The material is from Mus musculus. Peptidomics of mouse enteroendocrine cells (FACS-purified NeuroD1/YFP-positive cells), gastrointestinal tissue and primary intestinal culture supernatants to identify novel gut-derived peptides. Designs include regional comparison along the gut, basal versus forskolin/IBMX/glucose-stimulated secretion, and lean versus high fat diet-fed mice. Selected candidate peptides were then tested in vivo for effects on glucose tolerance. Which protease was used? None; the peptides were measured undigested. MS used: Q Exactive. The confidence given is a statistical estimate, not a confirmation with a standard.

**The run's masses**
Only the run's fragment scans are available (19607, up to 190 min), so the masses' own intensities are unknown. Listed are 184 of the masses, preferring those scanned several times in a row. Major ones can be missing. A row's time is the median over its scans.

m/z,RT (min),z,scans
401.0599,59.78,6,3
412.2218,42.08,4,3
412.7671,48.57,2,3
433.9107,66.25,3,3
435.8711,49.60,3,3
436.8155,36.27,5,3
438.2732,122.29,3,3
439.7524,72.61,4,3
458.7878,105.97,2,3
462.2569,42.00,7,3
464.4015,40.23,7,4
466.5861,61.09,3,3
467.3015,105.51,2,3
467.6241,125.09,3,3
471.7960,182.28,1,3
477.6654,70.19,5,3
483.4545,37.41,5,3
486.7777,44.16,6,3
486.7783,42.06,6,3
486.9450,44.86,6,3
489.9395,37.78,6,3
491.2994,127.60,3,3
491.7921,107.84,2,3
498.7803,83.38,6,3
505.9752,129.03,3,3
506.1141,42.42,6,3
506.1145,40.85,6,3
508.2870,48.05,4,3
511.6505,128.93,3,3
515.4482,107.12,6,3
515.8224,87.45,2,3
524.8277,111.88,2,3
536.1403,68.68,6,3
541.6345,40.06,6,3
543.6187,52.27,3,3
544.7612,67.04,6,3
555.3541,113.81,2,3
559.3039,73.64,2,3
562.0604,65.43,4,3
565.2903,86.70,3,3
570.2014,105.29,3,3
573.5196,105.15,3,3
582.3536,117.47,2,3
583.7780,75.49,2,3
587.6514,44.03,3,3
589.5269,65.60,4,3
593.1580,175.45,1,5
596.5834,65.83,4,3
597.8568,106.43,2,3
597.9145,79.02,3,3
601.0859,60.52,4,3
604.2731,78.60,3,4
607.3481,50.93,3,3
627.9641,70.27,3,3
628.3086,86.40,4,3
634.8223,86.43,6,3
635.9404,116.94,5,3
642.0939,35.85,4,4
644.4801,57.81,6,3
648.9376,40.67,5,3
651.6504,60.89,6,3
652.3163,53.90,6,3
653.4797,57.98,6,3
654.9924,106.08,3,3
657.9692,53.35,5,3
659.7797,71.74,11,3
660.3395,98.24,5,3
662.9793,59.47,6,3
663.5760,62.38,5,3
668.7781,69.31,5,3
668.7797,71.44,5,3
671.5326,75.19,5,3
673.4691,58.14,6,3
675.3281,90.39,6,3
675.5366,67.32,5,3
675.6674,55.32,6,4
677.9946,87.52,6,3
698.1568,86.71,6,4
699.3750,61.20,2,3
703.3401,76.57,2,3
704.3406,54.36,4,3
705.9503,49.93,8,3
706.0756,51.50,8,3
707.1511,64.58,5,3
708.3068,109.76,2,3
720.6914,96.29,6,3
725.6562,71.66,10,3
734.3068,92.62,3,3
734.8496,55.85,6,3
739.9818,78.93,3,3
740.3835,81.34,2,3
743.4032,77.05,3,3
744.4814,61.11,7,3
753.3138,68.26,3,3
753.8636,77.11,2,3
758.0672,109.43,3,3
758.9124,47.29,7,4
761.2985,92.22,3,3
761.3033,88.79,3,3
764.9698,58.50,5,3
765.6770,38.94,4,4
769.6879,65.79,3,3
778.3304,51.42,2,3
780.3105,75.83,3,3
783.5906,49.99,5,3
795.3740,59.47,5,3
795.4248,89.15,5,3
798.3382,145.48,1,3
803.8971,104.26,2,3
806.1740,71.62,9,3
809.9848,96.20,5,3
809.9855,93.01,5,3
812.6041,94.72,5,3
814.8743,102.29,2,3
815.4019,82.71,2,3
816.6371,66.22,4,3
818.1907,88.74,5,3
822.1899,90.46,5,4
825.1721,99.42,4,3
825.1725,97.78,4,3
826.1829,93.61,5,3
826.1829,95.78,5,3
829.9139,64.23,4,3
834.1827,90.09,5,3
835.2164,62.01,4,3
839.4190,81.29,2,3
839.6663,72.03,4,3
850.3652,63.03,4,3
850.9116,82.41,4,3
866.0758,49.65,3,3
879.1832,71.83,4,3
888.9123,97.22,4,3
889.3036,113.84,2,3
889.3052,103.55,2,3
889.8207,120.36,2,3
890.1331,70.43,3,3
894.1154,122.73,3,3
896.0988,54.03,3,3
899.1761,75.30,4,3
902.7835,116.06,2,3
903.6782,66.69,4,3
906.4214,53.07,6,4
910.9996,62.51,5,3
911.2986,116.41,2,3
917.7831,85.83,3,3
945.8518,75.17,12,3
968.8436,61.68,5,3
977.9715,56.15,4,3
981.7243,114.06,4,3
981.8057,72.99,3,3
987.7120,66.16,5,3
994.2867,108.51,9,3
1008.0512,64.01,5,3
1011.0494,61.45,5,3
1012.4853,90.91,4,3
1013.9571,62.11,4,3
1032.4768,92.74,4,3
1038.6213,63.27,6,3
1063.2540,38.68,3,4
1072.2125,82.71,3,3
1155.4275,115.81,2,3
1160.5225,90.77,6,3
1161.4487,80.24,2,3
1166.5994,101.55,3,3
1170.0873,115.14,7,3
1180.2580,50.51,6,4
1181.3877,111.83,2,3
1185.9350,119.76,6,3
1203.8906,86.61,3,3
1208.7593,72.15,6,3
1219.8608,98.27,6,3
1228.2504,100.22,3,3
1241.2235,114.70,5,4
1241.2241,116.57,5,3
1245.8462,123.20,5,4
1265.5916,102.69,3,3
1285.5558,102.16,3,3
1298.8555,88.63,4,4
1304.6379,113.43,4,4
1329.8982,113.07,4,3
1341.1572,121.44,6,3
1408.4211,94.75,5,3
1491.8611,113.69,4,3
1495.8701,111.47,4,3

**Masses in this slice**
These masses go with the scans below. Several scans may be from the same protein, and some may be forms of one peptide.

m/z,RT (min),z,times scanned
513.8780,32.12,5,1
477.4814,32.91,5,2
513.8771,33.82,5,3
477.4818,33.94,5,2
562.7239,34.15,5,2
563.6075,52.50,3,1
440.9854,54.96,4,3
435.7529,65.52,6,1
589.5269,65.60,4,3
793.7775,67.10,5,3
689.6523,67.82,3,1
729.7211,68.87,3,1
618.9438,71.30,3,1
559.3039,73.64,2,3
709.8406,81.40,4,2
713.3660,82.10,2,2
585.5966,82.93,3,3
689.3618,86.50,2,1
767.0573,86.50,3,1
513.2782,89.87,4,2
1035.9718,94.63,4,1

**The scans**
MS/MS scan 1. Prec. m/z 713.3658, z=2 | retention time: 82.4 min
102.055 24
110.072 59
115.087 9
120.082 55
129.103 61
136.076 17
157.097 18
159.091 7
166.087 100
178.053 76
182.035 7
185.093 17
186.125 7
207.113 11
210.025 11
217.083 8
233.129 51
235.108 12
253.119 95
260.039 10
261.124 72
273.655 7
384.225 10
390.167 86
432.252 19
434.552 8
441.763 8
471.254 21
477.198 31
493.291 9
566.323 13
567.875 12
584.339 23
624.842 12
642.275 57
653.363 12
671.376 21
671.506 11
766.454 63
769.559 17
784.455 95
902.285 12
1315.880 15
Ions assigned:
102.055,immonium E
120.082,immonium F
136.076,immonium Y
157.097,a2
166.087,y1
185.093,b2
217.083,int. ES
233.129,int. PY-28
235.108,y2-18
253.119,y2
261.124,int. PY
384.225,b8-17(2+)
390.167,int. PYE
432.252,b9-18(2+)
471.254,b5
477.198,int. PYES
566.323,b6-18
584.339,b6
642.275,y5
653.363,b7-18
671.376,b7
766.454,b8-18
784.455,b8
Best match: SPSAKLSIPYESF
Match probability: 0.99

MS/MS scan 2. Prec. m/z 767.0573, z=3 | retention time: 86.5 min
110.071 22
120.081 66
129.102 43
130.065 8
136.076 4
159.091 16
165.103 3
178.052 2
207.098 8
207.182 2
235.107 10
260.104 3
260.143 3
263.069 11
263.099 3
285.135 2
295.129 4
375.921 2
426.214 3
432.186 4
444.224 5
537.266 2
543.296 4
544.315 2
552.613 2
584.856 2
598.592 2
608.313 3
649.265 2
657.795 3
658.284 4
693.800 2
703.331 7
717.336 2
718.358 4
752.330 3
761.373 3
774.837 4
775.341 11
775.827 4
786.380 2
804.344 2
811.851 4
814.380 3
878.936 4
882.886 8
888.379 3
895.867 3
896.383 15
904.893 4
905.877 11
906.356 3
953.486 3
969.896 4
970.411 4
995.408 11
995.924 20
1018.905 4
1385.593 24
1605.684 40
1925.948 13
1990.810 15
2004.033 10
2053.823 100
Ions assigned:
110.071,immonium H
120.081,immonium F
295.129,y2
426.214,b4-18
432.186,y3
444.224,b4
543.296,b5
608.313,b11(2+)
703.331,b6
761.373,p-17(3+)
814.380,y7-17
878.936,y16(2+)
Best match: (+42.01)-AMKAVC(+57.02)VLKGDGPVQGTIHFE
Match probability: 0.90

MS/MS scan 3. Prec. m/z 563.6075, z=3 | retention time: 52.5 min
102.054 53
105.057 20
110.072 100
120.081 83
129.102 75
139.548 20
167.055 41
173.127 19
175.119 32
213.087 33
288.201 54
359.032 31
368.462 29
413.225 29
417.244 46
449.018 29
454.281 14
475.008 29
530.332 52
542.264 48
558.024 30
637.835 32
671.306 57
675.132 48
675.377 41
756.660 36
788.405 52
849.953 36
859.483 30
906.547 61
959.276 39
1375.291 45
Ions assigned:
102.054,immonium E
175.119,y1
288.201,y2
413.225,b4
417.244,y3
530.332,y4
542.264,b5
671.306,b6
788.405,y6
Best match: RGQAEETEEELEIR
Match probability: 0.99

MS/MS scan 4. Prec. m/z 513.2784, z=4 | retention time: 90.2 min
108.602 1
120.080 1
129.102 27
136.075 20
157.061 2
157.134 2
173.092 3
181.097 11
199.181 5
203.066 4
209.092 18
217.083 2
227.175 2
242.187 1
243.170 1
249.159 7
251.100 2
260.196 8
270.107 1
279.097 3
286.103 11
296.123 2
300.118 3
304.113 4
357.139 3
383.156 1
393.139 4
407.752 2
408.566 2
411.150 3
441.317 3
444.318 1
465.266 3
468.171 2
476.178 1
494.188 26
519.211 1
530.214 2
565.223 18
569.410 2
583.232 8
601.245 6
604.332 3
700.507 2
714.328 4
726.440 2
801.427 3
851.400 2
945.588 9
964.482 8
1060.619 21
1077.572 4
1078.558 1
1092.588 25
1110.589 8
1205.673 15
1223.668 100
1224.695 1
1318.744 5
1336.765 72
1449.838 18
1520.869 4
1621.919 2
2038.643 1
Ions assigned:
136.075,immonium Y
173.092,int. TA
199.181,int. LL-28
203.066,int. SD
209.092,b2-18
217.083,int. DT
227.175,int. LL
242.187,y2-18
243.170,y2-17
251.100,int. YD-28
260.196,y2
279.097,int. YD
286.103,int. SDT-18
296.123,b3-18
300.118,int. PSD
304.113,int. SDT
393.139,int. YDN
408.566,y10(3+)
411.150,b4-18
441.317,int. KKAL
444.318,y4
530.214,b5
583.232,b6-18
601.245,b6
700.507,y6
714.328,b7
945.588,y8
1060.619,y9
1205.673,y10-18
1223.668,y10
1318.744,y11-18
1336.765,y11
1449.838,y12
1520.869,y13
1621.919,y14
Best match: EPSDTALLYDNMKKALKL
Match probability: 0.99

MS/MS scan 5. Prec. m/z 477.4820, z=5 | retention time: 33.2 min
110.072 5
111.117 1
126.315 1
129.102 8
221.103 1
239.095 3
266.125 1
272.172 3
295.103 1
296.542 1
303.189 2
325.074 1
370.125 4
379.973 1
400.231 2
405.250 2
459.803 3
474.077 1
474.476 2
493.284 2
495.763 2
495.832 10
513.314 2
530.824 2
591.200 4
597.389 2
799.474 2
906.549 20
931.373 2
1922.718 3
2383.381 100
Ions assigned:
110.072,immonium H
266.125,b2
272.172,y2
400.231,y3
405.250,y7(2+)
474.077,p-17(5+)
493.284,b12(3+)
513.314,y4
906.549,y8
2383.381,p
Best match: HQKAQQRKESKKPPAKLQPR
Match probability: 0.90

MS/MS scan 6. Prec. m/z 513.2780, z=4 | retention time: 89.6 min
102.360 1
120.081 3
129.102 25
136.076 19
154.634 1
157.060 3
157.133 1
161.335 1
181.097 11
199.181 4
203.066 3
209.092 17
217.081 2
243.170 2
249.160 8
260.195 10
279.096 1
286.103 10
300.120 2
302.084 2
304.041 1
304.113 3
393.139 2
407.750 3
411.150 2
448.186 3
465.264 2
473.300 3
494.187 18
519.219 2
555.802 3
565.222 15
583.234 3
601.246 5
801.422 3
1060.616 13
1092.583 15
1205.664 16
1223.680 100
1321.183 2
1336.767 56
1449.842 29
Same precursor as scan 4. Recurring here: that scan's b6, y2, y9, y10, y11 and y12.
Ions assigned:
136.076,immonium Y
203.066,int. SD
209.092,b2-18
217.081,int. DT
243.170,y2-17
260.195,y2
279.096,int. YD
286.103,int. SDT-18
300.120,int. PSD
304.113,int. SDT
393.139,int. YDN
411.150,b4-18
473.300,y8(2+)
583.234,b6-18
601.246,b6
1060.616,y9
1205.664,y10-18
1223.680,y10
1336.767,y11
1449.842,y12
Best match: EPSDTALLYDNMKKALKL
Match probability: 0.90

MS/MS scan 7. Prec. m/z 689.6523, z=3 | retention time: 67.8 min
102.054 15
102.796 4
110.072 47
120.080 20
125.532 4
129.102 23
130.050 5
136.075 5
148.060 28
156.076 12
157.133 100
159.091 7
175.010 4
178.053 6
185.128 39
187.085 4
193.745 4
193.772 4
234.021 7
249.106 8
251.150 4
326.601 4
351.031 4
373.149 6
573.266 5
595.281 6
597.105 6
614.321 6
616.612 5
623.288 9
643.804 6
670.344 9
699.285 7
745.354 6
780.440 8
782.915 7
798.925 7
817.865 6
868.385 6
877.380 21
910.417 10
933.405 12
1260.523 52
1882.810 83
Ions assigned:
102.054,immonium E
110.072,immonium H
130.050,y1-18
148.060,y1
157.133,a2
159.091,immonium W
185.128,b2
249.106,y2
251.150,int. LH
373.149,int. EGW
643.804,b11-18(2+)
670.344,b6
699.285,y12(2+)
745.354,b13(2+)
868.385,y15-18(2+)
877.380,y15(2+)
933.405,y16-17(2+)
1260.523,y11
1882.810,y16
Best match: ALEGWLHPEDRGQAEETE
Match probability: 0.90

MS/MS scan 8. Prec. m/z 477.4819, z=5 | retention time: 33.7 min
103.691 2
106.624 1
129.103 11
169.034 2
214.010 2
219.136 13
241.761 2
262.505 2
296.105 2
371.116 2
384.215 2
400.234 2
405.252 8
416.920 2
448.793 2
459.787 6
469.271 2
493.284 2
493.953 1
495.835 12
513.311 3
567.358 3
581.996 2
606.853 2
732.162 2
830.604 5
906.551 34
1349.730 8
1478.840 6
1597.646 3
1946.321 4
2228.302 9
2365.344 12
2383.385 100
The same precursor as scan 5. Shared peaks include that scan's b12(3+), y3, y4, y7(2+) and y8.
Ions assigned:
400.234,y3
405.252,y7(2+)
493.284,b12(3+)
513.311,y4
906.551,y8
1349.730,b11
2228.302,y19-18
2383.385,p
Best match: HQKAQQRKESKKPPAKLQPR
Match probability: 0.90

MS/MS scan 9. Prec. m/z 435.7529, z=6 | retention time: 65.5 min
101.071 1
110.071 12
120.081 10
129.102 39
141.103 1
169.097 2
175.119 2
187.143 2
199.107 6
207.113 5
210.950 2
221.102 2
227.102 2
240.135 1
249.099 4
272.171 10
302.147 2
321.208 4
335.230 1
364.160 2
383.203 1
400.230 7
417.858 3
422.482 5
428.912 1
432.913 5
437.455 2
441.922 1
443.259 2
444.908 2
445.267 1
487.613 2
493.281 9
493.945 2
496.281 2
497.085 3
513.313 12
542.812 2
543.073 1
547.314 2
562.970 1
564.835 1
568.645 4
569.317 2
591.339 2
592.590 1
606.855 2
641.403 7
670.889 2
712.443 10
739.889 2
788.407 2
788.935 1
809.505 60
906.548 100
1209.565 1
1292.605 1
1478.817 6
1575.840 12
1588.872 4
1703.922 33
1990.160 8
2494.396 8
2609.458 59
Against scan 5, the neutral mass is about 226.10 Da heavier. The peaks in common include scan 5's y2, y3, y4 and y8. Shifted by that mass, divided by the ion's charge: that scan's b12(3+) to 568.645 (b14(3+) here).
Ions assigned:
101.071,immonium Q
110.071,immonium H
141.103,int. PA-28
169.097,int. PA
175.119,y1
199.107,a2
227.102,b2
272.171,y2
302.147,b5-17(2+)
321.208,y5(2+)
364.160,b3
383.203,y3-17
400.230,y3
432.913,p-17(6+)
445.267,y8-17(2+)
496.281,y4-17
513.313,y4
568.645,b14(3+)
641.403,y5
712.443,y6
809.505,y7
906.548,y8
1575.840,b13
1703.922,b14
1990.160,y17
2494.396,y21-18
2609.458,p
Best match: PEHQKAQQRKESKKPPAKLQPR
Match probability: 0.99

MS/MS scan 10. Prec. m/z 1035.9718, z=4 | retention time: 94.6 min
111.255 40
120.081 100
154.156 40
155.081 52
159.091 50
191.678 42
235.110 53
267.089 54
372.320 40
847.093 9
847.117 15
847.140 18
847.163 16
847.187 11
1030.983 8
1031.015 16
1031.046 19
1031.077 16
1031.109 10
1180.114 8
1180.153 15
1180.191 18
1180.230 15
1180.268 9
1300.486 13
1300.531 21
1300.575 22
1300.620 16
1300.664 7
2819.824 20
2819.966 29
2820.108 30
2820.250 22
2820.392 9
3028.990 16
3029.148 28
Ions assigned: -
Best match: unknown

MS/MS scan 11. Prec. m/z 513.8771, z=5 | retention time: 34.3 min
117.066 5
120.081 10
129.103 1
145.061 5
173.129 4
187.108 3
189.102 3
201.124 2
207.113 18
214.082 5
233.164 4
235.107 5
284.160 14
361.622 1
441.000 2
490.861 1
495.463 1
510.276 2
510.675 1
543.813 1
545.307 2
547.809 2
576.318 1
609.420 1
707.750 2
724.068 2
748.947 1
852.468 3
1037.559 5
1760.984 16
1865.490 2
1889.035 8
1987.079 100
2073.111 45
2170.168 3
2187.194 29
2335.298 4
Ions assigned:
117.066,a2
120.081,immonium F
145.061,b2
173.129,int. LS-28
187.108,y2
201.124,int. LS
207.113,int. SF-28
214.082,b3-18
235.107,int. SF
284.160,y3
510.276,p-18(5+)
1037.559,y18(2+)
1760.984,y15
1987.079,y17
2170.168,y19-17
2187.194,y19
Best match: GSSFLSPEHQKAQQRKESKKPPA
Match probability: 0.90

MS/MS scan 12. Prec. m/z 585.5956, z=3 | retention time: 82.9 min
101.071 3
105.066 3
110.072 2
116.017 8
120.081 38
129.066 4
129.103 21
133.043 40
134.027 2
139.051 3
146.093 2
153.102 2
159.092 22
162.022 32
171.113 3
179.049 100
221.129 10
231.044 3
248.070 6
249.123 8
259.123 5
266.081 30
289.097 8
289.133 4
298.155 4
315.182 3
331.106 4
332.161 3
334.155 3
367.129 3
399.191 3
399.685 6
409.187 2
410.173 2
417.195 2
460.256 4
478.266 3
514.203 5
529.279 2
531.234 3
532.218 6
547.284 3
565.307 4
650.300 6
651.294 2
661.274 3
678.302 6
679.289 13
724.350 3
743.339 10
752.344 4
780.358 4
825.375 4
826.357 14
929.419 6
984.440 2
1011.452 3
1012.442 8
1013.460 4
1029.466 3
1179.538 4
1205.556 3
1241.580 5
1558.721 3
Ions assigned:
101.071,immonium Q
110.072,immonium H
133.043,immonium C(cam)
179.049,y1
248.070,y2-18
266.081,y2
367.129,y3
780.358,b14-17(2+)
1241.580,y11
1558.721,b14-18
Best match: (-17.03)-QIC(+57.02)EHILADPVETSC(+57.02)
Match probability: 0.90

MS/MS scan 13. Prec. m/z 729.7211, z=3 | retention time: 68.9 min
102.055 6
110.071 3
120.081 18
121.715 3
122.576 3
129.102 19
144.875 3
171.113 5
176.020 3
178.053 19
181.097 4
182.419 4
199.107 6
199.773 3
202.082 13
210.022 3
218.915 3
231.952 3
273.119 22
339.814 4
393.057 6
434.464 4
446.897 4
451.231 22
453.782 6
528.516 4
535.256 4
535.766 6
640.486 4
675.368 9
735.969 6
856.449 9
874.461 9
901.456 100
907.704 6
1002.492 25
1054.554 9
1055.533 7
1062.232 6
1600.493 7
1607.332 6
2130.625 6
Ions assigned:
102.055,immonium E
171.113,int. PT-28
181.097,int. PT-18
199.107,int. PT
202.082,b2
273.119,b3
451.231,y7(2+)
856.449,b9-18
874.461,b9
901.456,y7
1054.554,b11-18
1055.533,b11-17
Best match: SNALSKSSVPTITPEC(+57.02)RQVL
Match probability: 0.90

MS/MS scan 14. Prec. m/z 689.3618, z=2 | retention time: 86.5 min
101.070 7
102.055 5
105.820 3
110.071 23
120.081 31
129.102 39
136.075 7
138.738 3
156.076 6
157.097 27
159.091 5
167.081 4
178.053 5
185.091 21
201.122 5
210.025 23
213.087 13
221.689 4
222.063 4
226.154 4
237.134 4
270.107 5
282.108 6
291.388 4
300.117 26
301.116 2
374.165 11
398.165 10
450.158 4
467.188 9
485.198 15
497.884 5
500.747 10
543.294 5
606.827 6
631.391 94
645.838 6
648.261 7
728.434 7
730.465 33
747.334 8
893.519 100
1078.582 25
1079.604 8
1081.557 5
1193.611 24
Ions assigned:
101.070,immonium Q
120.081,immonium F
136.075,immonium Y
157.097,a2
167.081,b2-18
185.091,b2
213.087,int. PD
270.107,int. PDG
282.108,b3-18
300.117,b3
301.116,int. DGQ
398.165,int. PDGQ
467.188,b5-18
485.198,b5
500.747,b9(2+)
606.827,b11(2+)
631.391,y5
645.838,y11(2+)
648.261,b6
730.465,y6
747.334,b7
893.519,y7
1193.611,y10
Best match: SPDGQYVPRIVF
Match probability: 0.99

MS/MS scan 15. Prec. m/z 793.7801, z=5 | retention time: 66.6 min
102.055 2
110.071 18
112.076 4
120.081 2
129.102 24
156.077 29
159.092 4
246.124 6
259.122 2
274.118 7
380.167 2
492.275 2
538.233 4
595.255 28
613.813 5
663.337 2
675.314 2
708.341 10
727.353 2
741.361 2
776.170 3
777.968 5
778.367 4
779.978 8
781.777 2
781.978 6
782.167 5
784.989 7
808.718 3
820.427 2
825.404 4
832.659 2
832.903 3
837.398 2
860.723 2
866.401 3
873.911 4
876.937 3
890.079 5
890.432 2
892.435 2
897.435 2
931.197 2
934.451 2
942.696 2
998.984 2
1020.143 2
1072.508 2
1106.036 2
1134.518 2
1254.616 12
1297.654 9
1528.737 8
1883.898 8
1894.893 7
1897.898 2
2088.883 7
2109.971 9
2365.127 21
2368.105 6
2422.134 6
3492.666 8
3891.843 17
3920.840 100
Ions assigned: -
Best match: none found

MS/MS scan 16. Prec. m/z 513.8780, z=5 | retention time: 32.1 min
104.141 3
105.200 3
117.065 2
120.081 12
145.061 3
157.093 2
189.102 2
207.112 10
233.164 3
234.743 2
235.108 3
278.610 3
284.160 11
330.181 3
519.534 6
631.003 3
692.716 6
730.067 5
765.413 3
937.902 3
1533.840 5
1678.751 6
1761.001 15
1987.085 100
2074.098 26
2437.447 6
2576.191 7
Same precursor as scan 11, but 2 min earlier. Recurring here: scan 11's b2, y3, y15 and y17.
Ions assigned:
117.065,a2
120.081,immonium F
145.061,b2
207.112,int. SF-28
235.108,int. SF
284.160,y3
1761.001,y15
1987.085,y17
2074.098,y18
Best match: GSSFLSPEHQKAQQRKESKKPPA
Match probability: 0.60

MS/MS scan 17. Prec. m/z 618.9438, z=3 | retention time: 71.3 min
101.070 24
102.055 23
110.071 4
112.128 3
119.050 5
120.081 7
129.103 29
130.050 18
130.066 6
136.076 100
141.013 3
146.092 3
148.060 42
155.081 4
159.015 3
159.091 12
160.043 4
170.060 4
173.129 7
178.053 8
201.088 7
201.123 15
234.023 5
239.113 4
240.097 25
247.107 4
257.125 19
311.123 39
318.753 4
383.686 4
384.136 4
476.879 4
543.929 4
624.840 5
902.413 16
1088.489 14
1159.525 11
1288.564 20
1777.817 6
Ions assigned:
101.070,immonium Q
102.055,immonium E
130.050,y1-18
136.076,immonium Y
148.060,y1
159.091,immonium W
173.129,a2
201.123,b2
311.123,y2
902.413,b8
1088.489,b9
1159.525,b10
1288.564,b11
Best match: LSDDDRVTWAEQQYE
Match probability: 0.99

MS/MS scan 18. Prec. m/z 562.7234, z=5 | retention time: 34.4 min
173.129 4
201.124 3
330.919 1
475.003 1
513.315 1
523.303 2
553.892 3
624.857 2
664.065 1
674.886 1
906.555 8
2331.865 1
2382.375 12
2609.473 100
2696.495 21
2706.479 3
Ions assigned:
173.129,a2
201.124,b2
513.315,y4
664.065,y17(3+)
906.555,y8
2609.473,y22
2696.495,y23
Best match: LSPEHQKAQQRKESKKPPAKLQPR
Match probability: 0.60

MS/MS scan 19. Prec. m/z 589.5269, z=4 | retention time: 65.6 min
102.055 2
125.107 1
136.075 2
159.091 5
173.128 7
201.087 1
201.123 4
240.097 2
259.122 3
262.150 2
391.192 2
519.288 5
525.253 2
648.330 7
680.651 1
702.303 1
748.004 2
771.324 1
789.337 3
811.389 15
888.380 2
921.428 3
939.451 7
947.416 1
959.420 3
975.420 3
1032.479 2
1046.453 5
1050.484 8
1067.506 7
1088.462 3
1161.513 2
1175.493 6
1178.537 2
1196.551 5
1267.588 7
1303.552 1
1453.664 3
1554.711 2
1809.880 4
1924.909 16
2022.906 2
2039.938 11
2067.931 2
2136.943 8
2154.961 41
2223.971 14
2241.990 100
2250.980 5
Against scan 17, this peptide measures about 500.27 Da heavier. Recurring here: that scan's b2. Moved by the same mass: scan 17's y1 to 648.330 (y5 here), y2 to 811.389 (y6 here).
Ions assigned:
102.055,immonium E
136.075,immonium Y
159.091,immonium W
173.128,a2
201.087,int. AE
201.123,b2
262.150,y2
391.192,y3
519.288,y4
525.253,y8-18(2+)
648.330,y5
680.651,y16(3+)
702.303,b6
748.004,y18(3+)
811.389,y6
939.451,y7
1050.484,y8-17
1067.506,y8
1178.537,y9-18
1196.551,y9
1267.588,y10
1453.664,y11
1554.711,y12
1809.880,y14
1924.909,y15
2022.906,y16-17
2039.938,y16
2136.943,y17-18
2154.961,y17
2223.971,y18-18
2241.990,y18
Best match: LSDDDRVTWAEQQYEKERS
Match probability: 0.99

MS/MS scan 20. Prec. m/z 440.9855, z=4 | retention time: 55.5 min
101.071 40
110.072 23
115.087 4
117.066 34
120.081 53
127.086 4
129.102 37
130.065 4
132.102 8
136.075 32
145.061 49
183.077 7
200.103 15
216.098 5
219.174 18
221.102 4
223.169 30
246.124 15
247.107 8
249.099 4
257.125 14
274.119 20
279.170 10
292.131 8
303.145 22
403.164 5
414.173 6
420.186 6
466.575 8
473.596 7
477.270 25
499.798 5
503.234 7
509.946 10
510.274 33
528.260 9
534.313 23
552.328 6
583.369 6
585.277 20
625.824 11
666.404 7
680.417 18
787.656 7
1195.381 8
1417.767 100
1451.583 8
Ions assigned:
101.071,immonium Q
110.072,immonium H
117.066,a2
120.081,immonium F
132.102,y1
136.075,immonium Y
145.061,b2
216.098,b3
257.125,int. GAQ
279.170,y2
420.186,int. QYQ
499.798,y9(2+)
1417.767,y12
Best match: SGAQYQQHGRALGKFL
Match probability: 0.90

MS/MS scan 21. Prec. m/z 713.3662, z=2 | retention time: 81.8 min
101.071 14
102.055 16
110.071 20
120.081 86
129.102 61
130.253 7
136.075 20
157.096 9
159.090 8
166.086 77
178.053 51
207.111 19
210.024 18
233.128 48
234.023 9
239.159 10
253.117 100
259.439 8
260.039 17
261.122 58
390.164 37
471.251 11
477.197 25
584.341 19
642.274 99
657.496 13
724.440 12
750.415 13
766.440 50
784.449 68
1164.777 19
The same precursor as scan 1. Shared peaks include scan 1's b5, b6, b8, y1, y2 and y5.
Ions assigned:
102.055,immonium E
120.081,immonium F
136.075,immonium Y
157.096,a2
166.086,y1
233.128,int. PY-28
253.117,y2
261.122,int. PY
390.164,int. PYE
471.251,b5
477.197,int. PYES
584.341,b6
642.274,y5
766.440,b8-18
784.449,b8
Best match: SPSAKLSIPYESF
Match probability: 0.90

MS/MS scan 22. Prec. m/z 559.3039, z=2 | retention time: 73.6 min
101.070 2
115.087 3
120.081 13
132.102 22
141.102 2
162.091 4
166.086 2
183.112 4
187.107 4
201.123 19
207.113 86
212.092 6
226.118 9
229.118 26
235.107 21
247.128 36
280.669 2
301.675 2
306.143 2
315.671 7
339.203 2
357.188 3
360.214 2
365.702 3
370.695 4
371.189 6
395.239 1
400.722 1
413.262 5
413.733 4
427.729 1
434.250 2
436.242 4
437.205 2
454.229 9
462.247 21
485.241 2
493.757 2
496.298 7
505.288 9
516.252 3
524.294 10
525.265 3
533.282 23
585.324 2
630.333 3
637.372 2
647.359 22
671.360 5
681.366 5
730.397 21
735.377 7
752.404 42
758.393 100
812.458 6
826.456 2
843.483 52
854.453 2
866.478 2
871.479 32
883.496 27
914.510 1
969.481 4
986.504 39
Ions assigned:
101.070,immonium Q
120.081,immonium F
132.102,y1
207.113,a2
226.118,int. PQ
229.118,y2-18
235.107,b2
247.128,y2
306.143,b3
315.671,b6(2+)
339.203,int. PQL
360.214,y3
370.695,b7-18(2+)
371.189,b7-17(2+)
427.729,b8-17(2+)
434.250,a4
436.242,b8(2+)
454.229,int. PQLD
462.247,b4
485.241,b9-17(2+)
493.757,b9(2+)
505.288,a5
516.252,b5-17
533.282,b5
585.324,y5
630.333,b6
730.397,a7
758.393,b7
812.458,y7
843.483,a8
854.453,b8-17
866.478,y8-17
871.479,b8
883.496,y8
969.481,b9-17
986.504,b9
Best match: SFARAPQLDL
Match probability: 0.99

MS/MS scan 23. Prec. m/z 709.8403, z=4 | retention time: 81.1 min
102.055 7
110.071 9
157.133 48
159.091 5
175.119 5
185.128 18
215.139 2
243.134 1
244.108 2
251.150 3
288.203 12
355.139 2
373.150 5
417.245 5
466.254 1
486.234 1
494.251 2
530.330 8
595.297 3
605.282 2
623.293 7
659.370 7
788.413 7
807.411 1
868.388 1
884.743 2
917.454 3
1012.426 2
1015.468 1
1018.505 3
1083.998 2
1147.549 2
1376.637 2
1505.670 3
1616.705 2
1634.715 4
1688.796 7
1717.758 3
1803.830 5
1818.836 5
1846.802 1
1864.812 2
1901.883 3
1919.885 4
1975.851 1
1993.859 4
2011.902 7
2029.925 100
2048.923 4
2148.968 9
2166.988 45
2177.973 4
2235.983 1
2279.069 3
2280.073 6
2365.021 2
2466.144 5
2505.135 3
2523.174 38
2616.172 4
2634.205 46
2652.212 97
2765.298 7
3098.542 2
Compared with scan 7, this peptide measures about 769.40 Da heavier. Shared peaks include that scan's b2. Shifted by that mass, divided by the ion's charge: that scan's y1 to 917.454 (y7 here), y2 to 1018.505 (y8 here), y11 to 2029.925 (y17 here), y12(2+) to 1083.998 (y18(2+) here), y16 to 2652.212 (y22 here).
Ions assigned:
102.055,immonium E
110.071,immonium H
157.133,a2
159.091,immonium W
175.119,y1
185.128,b2
215.139,int. LE-28
243.134,int. LE
244.108,int. GW
251.150,int. LH
288.203,y2
355.139,int. EGW-18
373.150,int. EGW
417.245,y3
486.234,int. LEGW
494.251,int. GWLH
530.330,y4
659.370,y5
788.413,y6
807.411,b7
884.743,y22(3+)
917.454,y7
1015.468,y17(2+)
1018.505,y8
1083.998,y18(2+)
1147.549,y9
1688.796,y14
1803.830,y15
1818.836,b16
1901.883,b17-18
1919.885,b17
2011.902,y17-18
2029.925,y17
2048.923,b18
2148.968,y18-18
2166.988,y18
2177.973,b19
2280.073,y19
2466.144,y20
2523.174,y21
2634.205,y22-18
2652.212,y22
2765.298,y23
Best match: ALEGWLHPEDRGQAEETEEELEIR
Match probability: 0.99

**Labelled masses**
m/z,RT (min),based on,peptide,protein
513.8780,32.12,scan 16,GSSFLSPEHQKAQQRKESKKPPA (uncertain),"Ghrl, if the peptide is right"
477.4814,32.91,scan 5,HQKAQQRKESKKPPAKLQPR,Ghrl
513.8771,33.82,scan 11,GSSFLSPEHQKAQQRKESKKPPA,Ghrl
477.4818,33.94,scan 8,HQKAQQRKESKKPPAKLQPR,Ghrl
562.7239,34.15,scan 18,LSPEHQKAQQRKESKKPPAKLQPR (uncertain),"Ghrl, if the peptide is right"
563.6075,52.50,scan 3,RGQAEETEEELEIR,Ghrl
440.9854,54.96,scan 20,SGAQYQQHGRALGKFL,Ghrl
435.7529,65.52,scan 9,PEHQKAQQRKESKKPPAKLQPR,Ghrl
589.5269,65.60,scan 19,LSDDDRVTWAEQQYEKERS,Pcsk1
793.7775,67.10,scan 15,unknown,-
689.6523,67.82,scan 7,ALEGWLHPEDRGQAEETE,Ghrl
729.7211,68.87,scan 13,SNALSKSSVPTITPEC(+57.02)RQVL,Chgb
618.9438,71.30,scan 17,LSDDDRVTWAEQQYE,Pcsk1
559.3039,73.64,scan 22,SFARAPQLDL,Chgb
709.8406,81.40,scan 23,ALEGWLHPEDRGQAEETEEELEIR,Ghrl
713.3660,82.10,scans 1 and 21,SPSAKLSIPYESF,Pcsk1
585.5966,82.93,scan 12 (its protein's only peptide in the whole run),(-17.03)-QIC(+57.02)EHILADPVETSC(+57.02),Rag1 (rests on one peptide)
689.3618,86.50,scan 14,SPDGQYVPRIVF,Agr2
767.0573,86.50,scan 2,(+42.01)-AMKAVC(+57.02)VLKGDGPVQGTIHFE,Sod1
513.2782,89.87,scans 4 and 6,EPSDTALLYDNMKKALKL,Agr2
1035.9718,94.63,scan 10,unknown,-

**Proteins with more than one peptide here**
- Scans 1, 17, 19 and 21: 3 peptides of Neuroendocrine convertase 1 (Pcsk1, P63239). These scans cover residues 90-108 and 688-700 of its 753 residues.
- Scans 3, 5, 7, 8, 9, 11, 20 and 23: 7 peptides of Appetite-regulating hormone (Ghrl, Q9EQX0). These scans cover residues 24-75 and 87-102 of its 117 residues. Scans 16 and 18 may belong here too.
- Scans 4, 6 and 14: 2 peptides of Anterior gradient protein 2 homolog (Agr2, O88312). These scans cover residues 119-130 and 153-170 of its 175 residues.
- Scans 13 and 22: 2 peptides of Secretogranin-1 (Chgb, P16014). These scans cover residues 42-61 and 588-597 of its 677 residues.